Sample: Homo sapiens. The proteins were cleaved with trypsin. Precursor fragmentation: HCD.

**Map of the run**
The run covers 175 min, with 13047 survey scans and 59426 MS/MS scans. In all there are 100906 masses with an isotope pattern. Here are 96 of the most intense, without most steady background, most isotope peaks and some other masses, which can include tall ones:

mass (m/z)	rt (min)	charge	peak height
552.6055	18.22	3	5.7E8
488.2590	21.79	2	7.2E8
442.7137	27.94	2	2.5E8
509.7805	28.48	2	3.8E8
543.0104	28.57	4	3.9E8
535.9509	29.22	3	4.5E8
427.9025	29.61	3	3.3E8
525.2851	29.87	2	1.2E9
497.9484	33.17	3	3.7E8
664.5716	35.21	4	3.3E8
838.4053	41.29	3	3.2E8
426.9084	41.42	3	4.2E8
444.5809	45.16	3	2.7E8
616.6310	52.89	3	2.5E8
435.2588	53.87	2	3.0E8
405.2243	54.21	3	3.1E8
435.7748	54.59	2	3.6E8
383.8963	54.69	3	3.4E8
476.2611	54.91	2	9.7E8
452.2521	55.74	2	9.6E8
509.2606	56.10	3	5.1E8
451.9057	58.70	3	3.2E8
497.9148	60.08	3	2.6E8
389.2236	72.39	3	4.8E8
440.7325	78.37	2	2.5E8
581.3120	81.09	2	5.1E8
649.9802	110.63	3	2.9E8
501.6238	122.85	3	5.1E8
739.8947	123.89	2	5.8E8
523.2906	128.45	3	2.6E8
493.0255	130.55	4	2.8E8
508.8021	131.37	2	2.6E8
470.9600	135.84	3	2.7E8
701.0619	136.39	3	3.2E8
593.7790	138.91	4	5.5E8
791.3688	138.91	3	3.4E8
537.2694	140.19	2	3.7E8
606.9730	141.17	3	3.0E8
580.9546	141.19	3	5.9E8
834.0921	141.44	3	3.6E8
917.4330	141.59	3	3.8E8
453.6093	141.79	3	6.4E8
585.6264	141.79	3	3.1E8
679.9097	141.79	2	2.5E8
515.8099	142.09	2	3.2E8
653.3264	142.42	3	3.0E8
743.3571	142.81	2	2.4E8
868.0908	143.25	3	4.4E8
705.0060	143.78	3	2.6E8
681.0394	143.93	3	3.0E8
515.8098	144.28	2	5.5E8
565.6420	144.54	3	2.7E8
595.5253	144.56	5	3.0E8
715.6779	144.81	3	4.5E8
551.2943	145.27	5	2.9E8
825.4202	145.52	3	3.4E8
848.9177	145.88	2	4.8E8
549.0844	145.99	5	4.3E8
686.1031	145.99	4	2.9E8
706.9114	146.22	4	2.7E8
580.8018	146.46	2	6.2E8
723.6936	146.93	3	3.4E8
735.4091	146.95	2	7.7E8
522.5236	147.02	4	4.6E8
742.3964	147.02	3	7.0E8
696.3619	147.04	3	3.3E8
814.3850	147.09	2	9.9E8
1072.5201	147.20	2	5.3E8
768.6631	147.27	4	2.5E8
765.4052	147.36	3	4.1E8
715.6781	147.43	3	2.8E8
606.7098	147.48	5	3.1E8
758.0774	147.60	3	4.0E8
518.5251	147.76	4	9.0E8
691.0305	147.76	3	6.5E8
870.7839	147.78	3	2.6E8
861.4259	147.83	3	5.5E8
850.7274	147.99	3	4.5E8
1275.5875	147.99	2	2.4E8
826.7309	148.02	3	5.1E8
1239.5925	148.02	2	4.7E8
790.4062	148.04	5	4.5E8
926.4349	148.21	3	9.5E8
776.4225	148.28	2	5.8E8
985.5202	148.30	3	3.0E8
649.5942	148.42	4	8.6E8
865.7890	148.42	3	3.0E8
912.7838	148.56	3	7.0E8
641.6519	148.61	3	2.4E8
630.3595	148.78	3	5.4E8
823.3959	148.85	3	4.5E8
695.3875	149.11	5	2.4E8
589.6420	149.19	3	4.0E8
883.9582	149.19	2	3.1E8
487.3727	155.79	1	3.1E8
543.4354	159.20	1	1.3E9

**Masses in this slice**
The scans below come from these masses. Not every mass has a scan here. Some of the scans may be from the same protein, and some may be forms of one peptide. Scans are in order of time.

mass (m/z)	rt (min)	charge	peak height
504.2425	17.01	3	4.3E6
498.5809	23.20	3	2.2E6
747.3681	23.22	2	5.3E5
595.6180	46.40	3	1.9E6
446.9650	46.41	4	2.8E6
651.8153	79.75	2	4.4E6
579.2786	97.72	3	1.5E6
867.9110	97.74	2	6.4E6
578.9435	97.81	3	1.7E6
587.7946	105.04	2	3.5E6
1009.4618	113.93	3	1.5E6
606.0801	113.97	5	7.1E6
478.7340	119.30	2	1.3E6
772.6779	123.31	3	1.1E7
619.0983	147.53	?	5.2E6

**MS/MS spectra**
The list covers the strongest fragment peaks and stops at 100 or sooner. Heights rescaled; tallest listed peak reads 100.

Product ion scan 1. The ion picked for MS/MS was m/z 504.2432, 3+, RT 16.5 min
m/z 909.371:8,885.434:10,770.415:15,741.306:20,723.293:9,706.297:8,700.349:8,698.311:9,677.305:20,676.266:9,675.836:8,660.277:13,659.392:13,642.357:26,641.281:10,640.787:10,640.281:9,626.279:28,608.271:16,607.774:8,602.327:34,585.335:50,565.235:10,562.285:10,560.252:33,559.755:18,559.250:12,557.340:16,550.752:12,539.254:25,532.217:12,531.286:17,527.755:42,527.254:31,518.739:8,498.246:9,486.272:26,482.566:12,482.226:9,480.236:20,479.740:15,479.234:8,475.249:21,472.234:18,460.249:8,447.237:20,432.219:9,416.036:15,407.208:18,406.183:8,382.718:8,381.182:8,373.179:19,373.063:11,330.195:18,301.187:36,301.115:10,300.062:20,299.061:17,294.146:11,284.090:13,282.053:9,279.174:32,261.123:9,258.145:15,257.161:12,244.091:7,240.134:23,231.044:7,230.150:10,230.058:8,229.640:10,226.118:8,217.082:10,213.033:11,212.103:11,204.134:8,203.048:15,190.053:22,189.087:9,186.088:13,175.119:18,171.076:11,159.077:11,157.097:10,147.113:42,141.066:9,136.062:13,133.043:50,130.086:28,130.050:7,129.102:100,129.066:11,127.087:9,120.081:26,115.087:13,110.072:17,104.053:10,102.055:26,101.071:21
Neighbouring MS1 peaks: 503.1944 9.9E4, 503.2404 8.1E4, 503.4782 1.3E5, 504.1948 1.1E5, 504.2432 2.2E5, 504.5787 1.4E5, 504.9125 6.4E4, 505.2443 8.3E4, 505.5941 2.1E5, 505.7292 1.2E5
Best candidate: TDRIVGQN[+0.9840]SGTSM[+15.9949]K
Certainty: 0.99
Other possibilities: none found
Fragment assignments: 101.071 -> immonium Q | 104.053 -> immonium M | 129.102 -> y1-H2O+ | 130.086 -> y1-NH3+ | 147.113 -> y1+ | 189.087 -> a2+ | 217.082 -> b2+ | 230.150 -> y2-CH4SO+ | 261.123 -> y5-H2O++ | 294.146 -> y2+ | 301.115 -> internal GQN[+0.9840] | 373.179 -> b3+ | 381.182 -> y3+ | 432.219 -> y12+++ | 475.249 -> y5-CH4SO+ | 482.226 -> y4+ | 486.272 -> b4+ | 498.246 -> precursor-H2O+++ | 539.254 -> y5+ | 557.340 -> a5+ | 562.285 -> y6-CH4SO+ | 585.335 -> b5+ | 608.271 -> y6-H2O+ | 626.279 -> y6+ | 642.357 -> b6+ | 677.305 -> y7-CH4SO+ | 723.293 -> y7-H2O+ | 741.306 -> y7+ | 770.415 -> b7+ | 885.434 -> b8+ | 909.371 -> y9-NH3+

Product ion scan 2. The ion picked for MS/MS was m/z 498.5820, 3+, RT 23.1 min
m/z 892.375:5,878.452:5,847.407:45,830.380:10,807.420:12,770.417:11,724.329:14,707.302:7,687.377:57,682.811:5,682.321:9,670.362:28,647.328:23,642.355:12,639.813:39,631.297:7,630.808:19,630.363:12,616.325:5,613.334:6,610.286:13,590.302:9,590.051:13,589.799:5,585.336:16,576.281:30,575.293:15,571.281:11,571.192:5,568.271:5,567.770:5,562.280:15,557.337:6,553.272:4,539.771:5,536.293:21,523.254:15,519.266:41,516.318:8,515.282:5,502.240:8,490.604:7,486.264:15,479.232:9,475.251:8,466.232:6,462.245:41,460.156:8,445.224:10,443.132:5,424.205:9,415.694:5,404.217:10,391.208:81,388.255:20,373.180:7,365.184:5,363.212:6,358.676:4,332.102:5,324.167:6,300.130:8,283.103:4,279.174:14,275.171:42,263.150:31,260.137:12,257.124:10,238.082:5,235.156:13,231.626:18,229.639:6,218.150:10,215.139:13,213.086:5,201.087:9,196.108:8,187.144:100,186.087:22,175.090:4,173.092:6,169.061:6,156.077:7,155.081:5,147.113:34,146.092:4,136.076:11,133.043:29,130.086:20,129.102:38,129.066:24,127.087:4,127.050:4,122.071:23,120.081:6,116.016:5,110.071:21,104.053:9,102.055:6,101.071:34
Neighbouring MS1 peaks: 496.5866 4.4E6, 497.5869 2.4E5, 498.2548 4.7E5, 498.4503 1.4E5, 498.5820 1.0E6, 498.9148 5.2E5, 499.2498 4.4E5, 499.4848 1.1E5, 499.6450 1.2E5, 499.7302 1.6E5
Against scan 1, this peptide measures about 16.98 Da lighter. Shared peaks include scan 1's b3+, b4+, b5+, b6+, b7+ and y1+. Shifted by that mass: scan 1's y7+ to 724.329.
Best candidate: TDRIVGQNSGTSMK
Certainty: 0.90
Other possibilities: none found
Fragment assignments: 101.071 -> immonium Q | 104.053 -> immonium M | 129.102 -> y1-H2O+ | 130.086 -> y1-NH3+ | 147.113 -> y1+ | 365.184 -> y3+ | 373.180 -> b3+ | 466.232 -> y4+ | 486.264 -> b4+ | 523.254 -> y5+ | 557.337 -> a5+ | 585.336 -> b5+ | 610.286 -> y6+ | 642.355 -> b6+ | 707.302 -> y7-NH3+ | 724.329 -> y7+ | 770.417 -> b7+ | 892.375 -> y9-NH3+

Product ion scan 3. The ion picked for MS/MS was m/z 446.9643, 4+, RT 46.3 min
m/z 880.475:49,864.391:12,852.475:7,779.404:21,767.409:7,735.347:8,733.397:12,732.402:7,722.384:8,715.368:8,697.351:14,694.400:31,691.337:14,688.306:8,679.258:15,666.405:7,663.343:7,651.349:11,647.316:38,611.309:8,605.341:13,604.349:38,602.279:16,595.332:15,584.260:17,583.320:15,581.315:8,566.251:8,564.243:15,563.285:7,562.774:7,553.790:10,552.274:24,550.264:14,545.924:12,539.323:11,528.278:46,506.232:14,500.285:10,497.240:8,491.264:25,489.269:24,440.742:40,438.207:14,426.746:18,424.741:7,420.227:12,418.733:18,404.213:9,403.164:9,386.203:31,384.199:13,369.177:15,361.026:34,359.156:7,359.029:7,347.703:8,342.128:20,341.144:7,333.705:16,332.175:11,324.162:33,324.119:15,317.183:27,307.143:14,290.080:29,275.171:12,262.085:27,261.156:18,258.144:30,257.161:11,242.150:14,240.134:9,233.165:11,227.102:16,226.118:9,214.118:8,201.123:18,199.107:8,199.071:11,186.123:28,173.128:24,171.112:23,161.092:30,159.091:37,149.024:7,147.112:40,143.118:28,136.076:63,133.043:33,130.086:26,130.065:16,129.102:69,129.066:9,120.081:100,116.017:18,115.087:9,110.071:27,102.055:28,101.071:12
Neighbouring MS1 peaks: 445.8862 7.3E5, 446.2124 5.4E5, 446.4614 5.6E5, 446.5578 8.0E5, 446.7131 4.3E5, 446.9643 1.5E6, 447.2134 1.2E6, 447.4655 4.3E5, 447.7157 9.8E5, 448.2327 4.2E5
Best candidate: ISTRHVWPEDC[+57.0215]EQK
Certainty: 0.99
Other possibilities: none found
Fragment assignments: 101.071 -> immonium Q | 102.055 -> immonium E | 110.071 -> immonium H | 129.102 -> y1-H2O+ | 130.086 -> y1-NH3+ | 133.043 -> immonium C(cam) | 147.112 -> y1+ | 159.091 -> immonium W | 173.128 -> a2+ | 201.123 -> b2+ | 257.161 -> y2-H2O+ | 258.144 -> y2-NH3+ | 275.171 -> y2+ | 324.119 -> internal PED-H2O | 342.128 -> internal PED | 347.703 -> b6++ | 386.203 -> y3-H2O+ | 404.213 -> y3+ | 440.742 -> b7++ | 489.269 -> b8++ | 553.790 -> b9++ | 564.243 -> y4+ | 595.332 -> b5+ | 611.309 -> b10++ | 666.405 -> a6+ | 694.400 -> b6+ | 880.475 -> b7+

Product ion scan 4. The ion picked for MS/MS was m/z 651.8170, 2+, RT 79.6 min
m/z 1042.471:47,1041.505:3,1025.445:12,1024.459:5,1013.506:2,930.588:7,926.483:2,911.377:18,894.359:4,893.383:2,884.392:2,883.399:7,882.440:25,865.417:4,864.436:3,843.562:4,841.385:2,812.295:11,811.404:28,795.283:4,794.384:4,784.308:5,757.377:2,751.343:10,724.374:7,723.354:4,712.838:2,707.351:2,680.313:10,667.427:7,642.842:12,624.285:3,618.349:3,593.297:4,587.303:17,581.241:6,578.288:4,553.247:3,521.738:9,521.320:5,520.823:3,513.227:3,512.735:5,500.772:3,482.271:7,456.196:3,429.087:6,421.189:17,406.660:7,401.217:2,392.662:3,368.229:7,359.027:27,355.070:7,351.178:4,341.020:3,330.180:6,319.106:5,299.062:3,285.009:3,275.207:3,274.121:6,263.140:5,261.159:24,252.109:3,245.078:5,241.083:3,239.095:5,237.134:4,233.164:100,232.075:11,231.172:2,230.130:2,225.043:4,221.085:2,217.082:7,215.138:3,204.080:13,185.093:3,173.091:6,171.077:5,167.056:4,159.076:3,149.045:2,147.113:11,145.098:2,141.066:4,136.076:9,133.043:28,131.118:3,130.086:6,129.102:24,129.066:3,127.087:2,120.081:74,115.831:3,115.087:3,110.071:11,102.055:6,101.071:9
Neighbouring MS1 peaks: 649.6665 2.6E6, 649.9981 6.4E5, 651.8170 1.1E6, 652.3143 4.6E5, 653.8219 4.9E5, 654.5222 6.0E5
Best candidate: FIC[+57.0215]ASNQNHVL
Certainty: 0.99
Other possibilities: none found
Fragment assignments: 101.071 -> immonium Q | 110.071 -> immonium H | 120.081 -> immonium F | 133.043 -> immonium C(cam) | 141.066 -> internal AS-H2O | 159.076 -> internal AS | 204.080 -> internal C[+57.0215]A-CO | 231.172 -> y2+ | 232.075 -> internal C[+57.0215]A | 233.164 -> a2+ | 237.134 -> internal HV | 252.109 -> internal NH | 261.159 -> b2+ | 274.121 -> internal IC[+57.0215] | 319.106 -> internal C[+57.0215]AS | 351.178 -> internal NHV | 368.229 -> y3+ | 421.189 -> b3+ | 482.271 -> y4+ | 512.735 -> y9-H2O++ | 513.227 -> y9-NH3++ | 521.738 -> y9++ | 578.288 -> y10++ | 593.297 -> y5-NH3+ | 707.351 -> y6-NH3+ | 724.374 -> y6+ | 794.384 -> y7-NH3+ | 811.404 -> y7+ | 864.436 -> y8-H2O+ | 865.417 -> y8-NH3+ | 882.440 -> y8+ | 1024.459 -> y9-H2O+ | 1025.445 -> y9-NH3+ | 1042.471 -> y9+

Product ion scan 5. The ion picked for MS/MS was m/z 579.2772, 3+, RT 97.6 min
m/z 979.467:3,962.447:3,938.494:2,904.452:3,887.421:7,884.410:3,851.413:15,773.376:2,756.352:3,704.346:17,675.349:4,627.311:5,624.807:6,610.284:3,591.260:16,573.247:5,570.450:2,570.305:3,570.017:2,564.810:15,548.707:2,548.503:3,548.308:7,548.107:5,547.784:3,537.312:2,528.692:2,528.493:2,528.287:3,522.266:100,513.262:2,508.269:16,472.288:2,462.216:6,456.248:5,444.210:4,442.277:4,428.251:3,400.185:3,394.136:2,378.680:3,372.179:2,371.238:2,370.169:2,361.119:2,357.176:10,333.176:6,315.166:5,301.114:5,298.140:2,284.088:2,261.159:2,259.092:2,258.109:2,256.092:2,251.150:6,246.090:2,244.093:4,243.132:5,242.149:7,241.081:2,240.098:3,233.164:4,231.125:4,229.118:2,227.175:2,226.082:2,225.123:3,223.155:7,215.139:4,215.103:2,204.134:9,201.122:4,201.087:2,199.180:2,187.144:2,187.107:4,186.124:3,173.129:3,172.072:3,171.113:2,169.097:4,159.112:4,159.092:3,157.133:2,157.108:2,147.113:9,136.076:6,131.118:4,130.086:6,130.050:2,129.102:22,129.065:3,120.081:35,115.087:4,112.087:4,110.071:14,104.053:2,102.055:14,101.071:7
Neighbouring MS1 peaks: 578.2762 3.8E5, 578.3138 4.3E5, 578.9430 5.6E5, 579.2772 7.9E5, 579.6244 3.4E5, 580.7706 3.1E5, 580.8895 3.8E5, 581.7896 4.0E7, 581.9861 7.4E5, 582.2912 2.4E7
Best candidate: LQDVGNEQFLEEEGK selected as M+1
Certainty: 0.99
Other possibilities: none found
Fragment assignments: 101.071 -> immonium Q | 102.055 -> immonium E | 120.081 -> immonium F | 129.102 -> y1-H2O+ | 130.086 -> y1-NH3+ | 147.113 -> y1+ | 186.124 -> y2-H2O+ | 187.107 -> y2-NH3+ | 204.134 -> y2+ | 225.123 -> b2-NH3+ | 242.149 -> b2+ | 301.114 -> internal GNE | 315.166 -> y3-H2O+ | 333.176 -> y3+ | 357.176 -> b3+ | 400.185 -> internal QDVG | 428.251 -> a4+ | 444.210 -> y4-H2O+ | 456.248 -> b4+ | 462.216 -> y4+ | 513.262 -> b5+ | 573.247 -> y5-H2O+ | 591.260 -> y5+ | 610.284 -> b6-NH3+ | 627.311 -> b6+ | 704.346 -> y6+ | 756.352 -> b7+ | 851.413 -> y7+ | 884.410 -> b8+ | 962.447 -> y8-NH3+ | 979.467 -> y8+

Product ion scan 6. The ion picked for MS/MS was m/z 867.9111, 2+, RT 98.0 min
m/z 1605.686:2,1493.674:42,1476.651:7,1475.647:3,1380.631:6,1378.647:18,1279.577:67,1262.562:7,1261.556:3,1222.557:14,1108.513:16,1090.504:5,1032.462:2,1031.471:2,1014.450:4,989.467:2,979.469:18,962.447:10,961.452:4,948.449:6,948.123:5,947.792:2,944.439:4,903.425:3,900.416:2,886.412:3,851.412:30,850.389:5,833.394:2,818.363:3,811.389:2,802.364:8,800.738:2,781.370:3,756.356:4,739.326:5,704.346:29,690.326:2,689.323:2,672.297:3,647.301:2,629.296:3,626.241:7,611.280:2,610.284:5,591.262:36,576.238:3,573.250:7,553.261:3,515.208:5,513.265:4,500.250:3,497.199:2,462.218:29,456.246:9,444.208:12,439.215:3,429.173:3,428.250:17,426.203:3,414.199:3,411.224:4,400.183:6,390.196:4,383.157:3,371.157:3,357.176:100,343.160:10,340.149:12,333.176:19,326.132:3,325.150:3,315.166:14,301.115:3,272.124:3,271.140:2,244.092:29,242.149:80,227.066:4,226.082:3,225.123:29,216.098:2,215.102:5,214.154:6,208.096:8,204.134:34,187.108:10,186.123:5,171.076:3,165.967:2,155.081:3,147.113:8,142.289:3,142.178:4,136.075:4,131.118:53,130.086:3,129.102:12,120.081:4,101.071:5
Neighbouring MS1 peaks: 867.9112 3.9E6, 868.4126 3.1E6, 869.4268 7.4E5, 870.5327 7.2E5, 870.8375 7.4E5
Best candidate: LQDVGNEQFLEEEGK
Certainty: 0.99
Other possibilities: none found
Fragment assignments: 101.071 -> immonium Q | 120.081 -> immonium F | 129.102 -> y1-H2O+ | 130.086 -> y1-NH3+ | 147.113 -> y1+ | 186.123 -> y2-H2O+ | 187.108 -> y2-NH3+ | 204.134 -> y2+ | 214.154 -> a2+ | 215.102 -> internal DV | 216.098 -> internal QD-CO | 225.123 -> b2-NH3+ | 242.149 -> b2+ | 244.092 -> internal QD | 271.140 -> internal VGN | 272.124 -> internal DVG | 301.115 -> internal GNE | 315.166 -> y3-H2O+ | 333.176 -> y3+ | 340.149 -> b3-NH3+ | 343.160 -> internal QDV | 357.176 -> b3+ | 400.183 -> internal QDVG | 428.250 -> a4+ | 429.173 -> internal GNEQ | 439.215 -> b4-NH3+ | 444.208 -> y4-H2O+ | 456.246 -> b4+ | 462.218 -> y4+ | 513.265 -> b5+ | 573.250 -> y5-H2O+ | 591.262 -> y5+ | 610.284 -> b6-NH3+ | 704.346 -> y6+ | 739.326 -> b7-NH3+ | 756.356 -> b7+ | 802.364 -> y14-H2O++ | 851.412 -> y7+ | 961.452 -> y8-H2O+ | 962.447 -> y8-NH3+ | 979.469 -> y8+ | 1014.450 -> b9-NH3+ | 1031.471 -> b9+ | 1090.504 -> y9-H2O+ | 1108.513 -> y9+ | 1222.557 -> y10+ | 1261.556 -> y11-H2O+ | 1262.562 -> y11-NH3+ | 1279.577 -> y11+ | 1378.647 -> y12+ | 1476.651 -> y13-NH3+ | 1493.674 -> y13+

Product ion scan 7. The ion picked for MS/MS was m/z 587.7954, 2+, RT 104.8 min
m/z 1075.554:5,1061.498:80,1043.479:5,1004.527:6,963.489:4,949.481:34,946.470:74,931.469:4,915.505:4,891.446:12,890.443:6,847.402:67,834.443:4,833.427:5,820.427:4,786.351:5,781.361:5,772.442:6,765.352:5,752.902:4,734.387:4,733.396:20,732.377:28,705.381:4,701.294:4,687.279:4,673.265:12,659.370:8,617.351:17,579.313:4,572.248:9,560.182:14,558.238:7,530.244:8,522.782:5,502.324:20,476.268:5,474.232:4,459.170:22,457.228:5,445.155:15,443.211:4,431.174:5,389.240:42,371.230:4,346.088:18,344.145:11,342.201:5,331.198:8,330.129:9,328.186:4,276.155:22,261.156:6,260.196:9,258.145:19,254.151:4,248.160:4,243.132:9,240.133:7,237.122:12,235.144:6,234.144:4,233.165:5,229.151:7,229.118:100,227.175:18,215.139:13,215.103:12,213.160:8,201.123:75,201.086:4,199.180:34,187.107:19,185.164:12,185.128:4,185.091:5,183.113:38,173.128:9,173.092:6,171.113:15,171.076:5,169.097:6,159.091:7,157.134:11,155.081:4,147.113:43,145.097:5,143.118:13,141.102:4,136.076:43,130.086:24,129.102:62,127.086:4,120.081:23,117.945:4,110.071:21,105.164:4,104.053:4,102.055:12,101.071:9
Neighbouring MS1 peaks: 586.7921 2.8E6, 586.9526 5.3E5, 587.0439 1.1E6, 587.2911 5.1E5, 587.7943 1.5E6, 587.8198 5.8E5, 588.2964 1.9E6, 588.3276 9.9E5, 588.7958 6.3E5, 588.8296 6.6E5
Best candidate: IDVDDDILEK
Certainty: 0.99
Other possibilities: none found
Fragment assignments: 102.055 -> immonium E | 129.102 -> y1-H2O+ | 130.086 -> y1-NH3+ | 147.113 -> y1+ | 187.107 -> internal DV-CO | 199.180 -> internal IL-CO | 201.123 -> a2+ | 215.103 -> internal DV | 215.139 -> internal LE-CO | 227.175 -> internal IL | 229.118 -> b2+ | 243.132 -> internal LE | 258.145 -> y2-H2O+ | 276.155 -> y2+ | 328.186 -> b3+ | 330.129 -> internal DVD | 342.201 -> internal DIL | 344.145 -> internal DDI | 346.088 -> internal DDD | 371.230 -> y3-H2O+ | 389.240 -> y3+ | 443.211 -> b4+ | 445.155 -> internal DVDD | 457.228 -> internal DDIL | 459.170 -> internal DDDI | 502.324 -> y4+ | 530.244 -> a5+ | 558.238 -> b5+ | 617.351 -> y5+ | 673.265 -> b6+ | 732.377 -> y6+ | 786.351 -> b7+ | 847.402 -> y7+ | 946.470 -> y8+ | 1043.479 -> y9-H2O+ | 1061.498 -> y9+

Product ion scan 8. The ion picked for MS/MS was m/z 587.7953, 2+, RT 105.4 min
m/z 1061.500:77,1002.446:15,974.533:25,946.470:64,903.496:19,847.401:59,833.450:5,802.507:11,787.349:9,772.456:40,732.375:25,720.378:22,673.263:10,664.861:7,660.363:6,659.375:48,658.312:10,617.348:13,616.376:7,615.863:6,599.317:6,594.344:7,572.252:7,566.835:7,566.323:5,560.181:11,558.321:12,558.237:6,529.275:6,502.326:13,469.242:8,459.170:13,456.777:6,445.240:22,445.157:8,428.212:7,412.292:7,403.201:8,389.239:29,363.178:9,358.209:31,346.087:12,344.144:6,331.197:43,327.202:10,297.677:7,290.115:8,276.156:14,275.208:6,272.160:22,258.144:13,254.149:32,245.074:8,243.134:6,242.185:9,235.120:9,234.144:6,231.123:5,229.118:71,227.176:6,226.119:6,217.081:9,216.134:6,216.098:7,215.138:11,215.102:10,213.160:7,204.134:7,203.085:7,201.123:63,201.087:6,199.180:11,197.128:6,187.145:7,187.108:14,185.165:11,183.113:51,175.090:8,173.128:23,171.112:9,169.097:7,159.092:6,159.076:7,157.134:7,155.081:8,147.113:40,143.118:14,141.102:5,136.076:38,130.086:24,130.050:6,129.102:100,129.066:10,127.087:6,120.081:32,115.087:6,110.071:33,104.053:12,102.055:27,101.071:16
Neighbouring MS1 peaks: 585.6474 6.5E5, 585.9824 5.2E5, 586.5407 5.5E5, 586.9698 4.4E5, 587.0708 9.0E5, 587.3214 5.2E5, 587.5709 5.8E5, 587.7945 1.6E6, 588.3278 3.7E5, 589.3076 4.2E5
The same precursor as scan 7. Shared peaks include that scan's y2+, y3+, y4+, y5+, y6+, y7+, y8+ and y9+.
Best candidate: IDVDDDILEK
Certainty: 0.99
Other possibilities: none found
Fragment assignments: 102.055 -> immonium E | 129.102 -> y1-H2O+ | 130.086 -> y1-NH3+ | 147.113 -> y1+ | 201.123 -> a2+ | 229.118 -> b2+ | 258.144 -> y2-H2O+ | 276.156 -> y2+ | 344.144 -> internal DDI | 346.087 -> internal DDD | 389.239 -> y3+ | 445.157 -> internal DVDD | 459.170 -> internal DDDI | 502.326 -> y4+ | 558.237 -> b5+ | 617.348 -> y5+ | 673.263 -> b6+ | 732.375 -> y6+ | 847.401 -> y7+ | 946.470 -> y8+ | 1061.500 -> y9+

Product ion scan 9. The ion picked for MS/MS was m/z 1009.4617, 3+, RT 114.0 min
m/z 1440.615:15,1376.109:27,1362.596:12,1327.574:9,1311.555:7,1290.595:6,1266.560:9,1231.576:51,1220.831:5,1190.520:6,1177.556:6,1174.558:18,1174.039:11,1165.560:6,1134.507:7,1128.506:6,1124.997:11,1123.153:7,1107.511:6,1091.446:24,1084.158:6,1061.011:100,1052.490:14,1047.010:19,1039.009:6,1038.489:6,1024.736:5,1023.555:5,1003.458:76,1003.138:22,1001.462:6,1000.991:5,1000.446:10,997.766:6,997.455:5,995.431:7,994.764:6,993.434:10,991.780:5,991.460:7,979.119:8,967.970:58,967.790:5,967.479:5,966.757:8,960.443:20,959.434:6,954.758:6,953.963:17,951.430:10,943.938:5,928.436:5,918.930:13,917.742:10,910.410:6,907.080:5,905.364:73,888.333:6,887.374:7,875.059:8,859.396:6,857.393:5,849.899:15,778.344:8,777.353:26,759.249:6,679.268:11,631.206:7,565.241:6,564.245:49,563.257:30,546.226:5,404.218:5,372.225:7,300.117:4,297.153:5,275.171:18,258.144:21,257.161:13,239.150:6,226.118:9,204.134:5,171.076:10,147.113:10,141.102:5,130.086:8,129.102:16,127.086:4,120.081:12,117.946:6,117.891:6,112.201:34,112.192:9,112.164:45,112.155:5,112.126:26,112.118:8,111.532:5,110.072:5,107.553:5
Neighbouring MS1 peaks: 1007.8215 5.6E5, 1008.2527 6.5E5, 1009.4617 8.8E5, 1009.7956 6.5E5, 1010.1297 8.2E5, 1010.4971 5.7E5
Best candidate: RYQDVDSETFISTRHVWPEDC[+57.0215]EQK selected as M+1
Certainty: 0.99
Other possibilities: none found
Fragment assignments: 110.072 -> immonium H | 120.081 -> immonium F | 129.102 -> y1-H2O+ | 130.086 -> y1-NH3+ | 147.113 -> y1+ | 257.161 -> y2-H2O+ | 258.144 -> y2-NH3+ | 275.171 -> y2+ | 404.218 -> y3+ | 546.226 -> y8++ | 563.257 -> b4+ | 564.245 -> y4+ | 631.206 -> internal PEDC[+57.0215]E | 679.268 -> y5+ | 777.353 -> b6+ | 888.333 -> y7-NH3+ | 905.364 -> y7+ | 967.970 -> b16++ | 993.434 -> b8+ | 1003.458 -> precursor-NH3+++ | 1052.490 -> b17-NH3++ | 1061.011 -> b17++ | 1091.446 -> y8+ | 1190.520 -> y9+ | 1231.576 -> b20++ | 1327.574 -> y10+ | 1376.109 -> b22++

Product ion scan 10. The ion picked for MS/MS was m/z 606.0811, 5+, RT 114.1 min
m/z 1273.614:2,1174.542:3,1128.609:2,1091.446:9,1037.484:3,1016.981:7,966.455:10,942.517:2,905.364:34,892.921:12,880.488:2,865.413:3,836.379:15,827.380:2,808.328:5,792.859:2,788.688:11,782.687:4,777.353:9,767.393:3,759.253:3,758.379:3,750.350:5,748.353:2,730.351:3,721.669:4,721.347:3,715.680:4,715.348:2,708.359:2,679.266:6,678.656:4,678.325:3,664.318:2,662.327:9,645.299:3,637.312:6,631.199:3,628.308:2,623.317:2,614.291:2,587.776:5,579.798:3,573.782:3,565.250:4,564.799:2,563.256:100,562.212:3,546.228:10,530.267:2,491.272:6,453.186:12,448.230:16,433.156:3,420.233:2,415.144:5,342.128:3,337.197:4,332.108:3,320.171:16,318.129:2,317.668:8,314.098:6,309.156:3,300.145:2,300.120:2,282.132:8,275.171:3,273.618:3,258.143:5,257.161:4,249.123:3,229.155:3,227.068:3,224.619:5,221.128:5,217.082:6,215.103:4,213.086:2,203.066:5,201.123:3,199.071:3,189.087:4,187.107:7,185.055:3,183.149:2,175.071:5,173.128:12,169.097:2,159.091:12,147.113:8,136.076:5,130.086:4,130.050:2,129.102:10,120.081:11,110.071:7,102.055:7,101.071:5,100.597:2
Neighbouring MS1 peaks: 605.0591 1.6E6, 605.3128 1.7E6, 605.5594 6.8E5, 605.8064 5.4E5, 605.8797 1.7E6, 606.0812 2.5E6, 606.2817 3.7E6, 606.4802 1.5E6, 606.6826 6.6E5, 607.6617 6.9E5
Best candidate: RYQDVDSETFISTRHVWPEDC[+57.0215]EQK selected as M+1
Certainty: 0.99
Other possibilities: none found
Fragment assignments: 101.071 -> immonium Q | 102.055 -> immonium E | 110.071 -> immonium H | 120.081 -> immonium F | 129.102 -> y1-H2O+ | 130.086 -> y1-NH3+ | 136.076 -> immonium Y | 147.113 -> y1+ | 159.091 -> immonium W | 173.128 -> internal IS-CO | 175.071 -> internal DS-CO | 185.055 -> internal DS-H2O | 187.107 -> internal DV-CO | 189.087 -> internal ST | 199.071 -> internal SE-H2O | 201.123 -> internal IS | 203.066 -> internal DS | 215.103 -> internal DV | 217.082 -> internal SE | 221.128 -> internal TF-CO | 224.619 -> b3++ | 249.123 -> internal TF | 257.161 -> y2-H2O+ | 258.143 -> y2-NH3+ | 273.618 -> b4-NH3++ | 275.171 -> y2+ | 282.132 -> b4++ | 300.120 -> internal SET-H2O | 314.098 -> internal DSE-H2O | 318.129 -> internal SET | 320.171 -> b2+ | 332.108 -> internal DSE | 342.128 -> internal PED | 420.233 -> a3+ | 433.156 -> internal DSET | 448.230 -> b3+ | 453.186 -> y7++ | 546.228 -> y8++ | 563.256 -> b4+ | 631.199 -> internal PEDC[+57.0215]E | 645.299 -> b5-NH3+ | 662.327 -> b5+ | 678.325 -> y16+++ | 678.656 -> y16+++ 13C | 679.266 -> y5+ | 750.350 -> y18+++ | 777.353 -> b6+ | 788.688 -> y19+++ | 792.859 -> y12++ | 827.380 -> y13-H2O++ | 836.379 -> y13++ | 892.921 -> y14++ | 905.364 -> y7+ | 966.455 -> y15++ | 1016.981 -> y16++ | 1091.446 -> y8+

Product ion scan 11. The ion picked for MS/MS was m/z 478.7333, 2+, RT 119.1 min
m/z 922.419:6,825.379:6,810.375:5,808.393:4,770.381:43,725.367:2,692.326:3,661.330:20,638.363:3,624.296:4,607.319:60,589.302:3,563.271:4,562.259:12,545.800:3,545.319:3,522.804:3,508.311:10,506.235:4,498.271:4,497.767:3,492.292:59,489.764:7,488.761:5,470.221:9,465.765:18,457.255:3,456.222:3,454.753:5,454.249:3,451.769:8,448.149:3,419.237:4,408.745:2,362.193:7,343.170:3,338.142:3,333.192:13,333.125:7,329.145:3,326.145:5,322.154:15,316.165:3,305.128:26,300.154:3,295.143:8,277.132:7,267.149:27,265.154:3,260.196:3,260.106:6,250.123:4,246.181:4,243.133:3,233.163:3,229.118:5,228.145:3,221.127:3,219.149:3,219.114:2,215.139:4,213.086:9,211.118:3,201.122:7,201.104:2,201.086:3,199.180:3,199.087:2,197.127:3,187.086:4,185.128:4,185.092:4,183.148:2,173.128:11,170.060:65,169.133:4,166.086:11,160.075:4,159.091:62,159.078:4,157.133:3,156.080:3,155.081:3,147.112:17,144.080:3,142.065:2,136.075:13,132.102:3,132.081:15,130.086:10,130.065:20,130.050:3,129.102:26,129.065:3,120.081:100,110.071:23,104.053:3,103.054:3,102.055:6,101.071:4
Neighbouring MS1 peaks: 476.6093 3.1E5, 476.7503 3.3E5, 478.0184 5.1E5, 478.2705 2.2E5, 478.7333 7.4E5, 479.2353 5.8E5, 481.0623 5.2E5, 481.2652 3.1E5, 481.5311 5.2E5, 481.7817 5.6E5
Best candidate: WYDARVF
Certainty: 0.98
Other possibilities: none found
Fragment assignments: 120.081 -> immonium F | 136.075 -> immonium Y | 159.091 -> immonium W | 166.086 -> y1+ | 265.154 -> y2+ | 322.154 -> a2+ | 343.170 -> internal DAR | 470.221 -> precursor-NH3++ | 492.292 -> y4+ | 506.235 -> internal YDAR | 589.302 -> y5-H2O+ | 607.319 -> y5+ | 770.381 -> y6+

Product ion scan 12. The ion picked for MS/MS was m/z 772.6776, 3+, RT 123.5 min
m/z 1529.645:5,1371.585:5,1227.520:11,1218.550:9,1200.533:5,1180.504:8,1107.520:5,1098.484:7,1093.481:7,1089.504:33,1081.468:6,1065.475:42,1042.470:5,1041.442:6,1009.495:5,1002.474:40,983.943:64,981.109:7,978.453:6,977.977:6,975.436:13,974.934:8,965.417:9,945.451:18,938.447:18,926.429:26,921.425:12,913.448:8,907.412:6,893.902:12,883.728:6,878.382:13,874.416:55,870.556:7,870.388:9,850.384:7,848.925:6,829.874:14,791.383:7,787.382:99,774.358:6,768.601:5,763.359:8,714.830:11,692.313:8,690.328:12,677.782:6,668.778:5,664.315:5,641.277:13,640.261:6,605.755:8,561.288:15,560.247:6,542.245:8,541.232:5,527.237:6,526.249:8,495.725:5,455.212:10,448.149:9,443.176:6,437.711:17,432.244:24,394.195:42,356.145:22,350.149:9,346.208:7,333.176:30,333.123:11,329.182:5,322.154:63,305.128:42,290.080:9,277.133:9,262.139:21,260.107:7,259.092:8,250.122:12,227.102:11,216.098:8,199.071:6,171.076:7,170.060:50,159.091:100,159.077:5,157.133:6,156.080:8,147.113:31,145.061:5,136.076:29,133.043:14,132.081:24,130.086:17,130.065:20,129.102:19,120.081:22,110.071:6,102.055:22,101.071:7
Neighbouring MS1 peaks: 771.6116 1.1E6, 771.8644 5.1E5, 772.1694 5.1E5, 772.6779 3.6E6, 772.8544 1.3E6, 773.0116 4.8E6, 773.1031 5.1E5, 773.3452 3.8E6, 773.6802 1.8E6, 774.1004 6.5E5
Best candidate: WYDARVFC[+57.0215]ESGASPEEVADK
Certainty: 0.99
Other possibilities: none found
Fragment assignments: 102.055 -> immonium E | 120.081 -> immonium F | 129.102 -> y1-H2O+ | 130.086 -> y1-NH3+ | 133.043 -> immonium C(cam) | 136.076 -> immonium Y | 145.061 -> internal SG | 147.113 -> y1+ | 159.077 -> internal AS | 159.091 -> immonium W | 216.098 -> internal SGA | 227.102 -> internal PE | 259.092 -> internal EE | 262.139 -> y2+ | 290.080 -> internal C[+57.0215]E | 322.154 -> a2+ | 333.176 -> y3+ | 350.149 -> b2+ | 356.145 -> internal PEE | 394.195 -> y7++ | 432.244 -> y4+ | 437.711 -> y8++ | 443.176 -> internal SPEE | 455.212 -> internal PEEV | 526.249 -> internal PEEVA | 541.232 -> b8-NH3++ | 561.288 -> y5+ | 605.755 -> b9-NH3++ | 641.277 -> internal PEEVAD | 664.315 -> a5+ | 677.782 -> b11-NH3++ | 690.328 -> y6+ | 692.313 -> b5+ | 774.358 -> b6-NH3+ | 787.382 -> y7+ | 791.383 -> b6+ | 874.416 -> y8+ | 878.382 -> b15++ | 921.425 -> b7-NH3+ | 926.429 -> y17++ | 938.447 -> b7+ | 945.451 -> y9+ | 974.934 -> y18-H2O++ | 975.436 -> y18-NH3++ | 983.943 -> y18++ | 1002.474 -> y10+ | 1065.475 -> y19++ | 1089.504 -> y11+ | 1098.484 -> b8+ | 1200.533 -> y12-H2O+ | 1218.550 -> y12+ | 1227.520 -> b9+ | 1371.585 -> b11+ | 1529.645 -> b13+

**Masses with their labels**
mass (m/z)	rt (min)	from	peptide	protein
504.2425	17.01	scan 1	TDRIVGQN[+0.9840]SGTSM[+15.9949]K	THNSL1
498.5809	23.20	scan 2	TDRIVGQNSGTSMK	THNSL1
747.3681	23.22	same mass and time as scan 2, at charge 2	TDRIVGQNSGTSMK	THNSL1
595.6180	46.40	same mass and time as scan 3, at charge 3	ISTRHVWPEDC[+57.0215]EQK	THNSL1
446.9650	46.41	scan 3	ISTRHVWPEDC[+57.0215]EQK	THNSL1
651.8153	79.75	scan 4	FIC[+57.0215]ASNQNHVL	THNSL1
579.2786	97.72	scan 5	LQDVGNEQFLEEEGK selected as M+1	THNSL1
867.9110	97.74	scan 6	LQDVGNEQFLEEEGK	THNSL1
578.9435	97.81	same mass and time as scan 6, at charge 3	LQDVGNEQFLEEEGK	THNSL1
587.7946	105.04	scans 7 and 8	IDVDDDILEK	THNSL1
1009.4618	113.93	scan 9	RYQDVDSETFISTRHVWPEDC[+57.0215]EQK selected as M+1	THNSL1
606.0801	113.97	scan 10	RYQDVDSETFISTRHVWPEDC[+57.0215]EQK selected as M+1	THNSL1
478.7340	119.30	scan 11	WYDARVF	THNSL1
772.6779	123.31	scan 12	WYDARVFC[+57.0215]ESGASPEEVADK	THNSL1
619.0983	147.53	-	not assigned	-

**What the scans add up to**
- Scans 1, 2, 3, 4, 5, 6, 7, 8, 9, 10, 11 and 12: 8 peptides of Threonine synthase-like 1 (THNSL1, Q8IYQ7). These scans cover residues 84-93, 103-117, 170-183, 196-215, 222-245 and 530-540 of its 743 residues.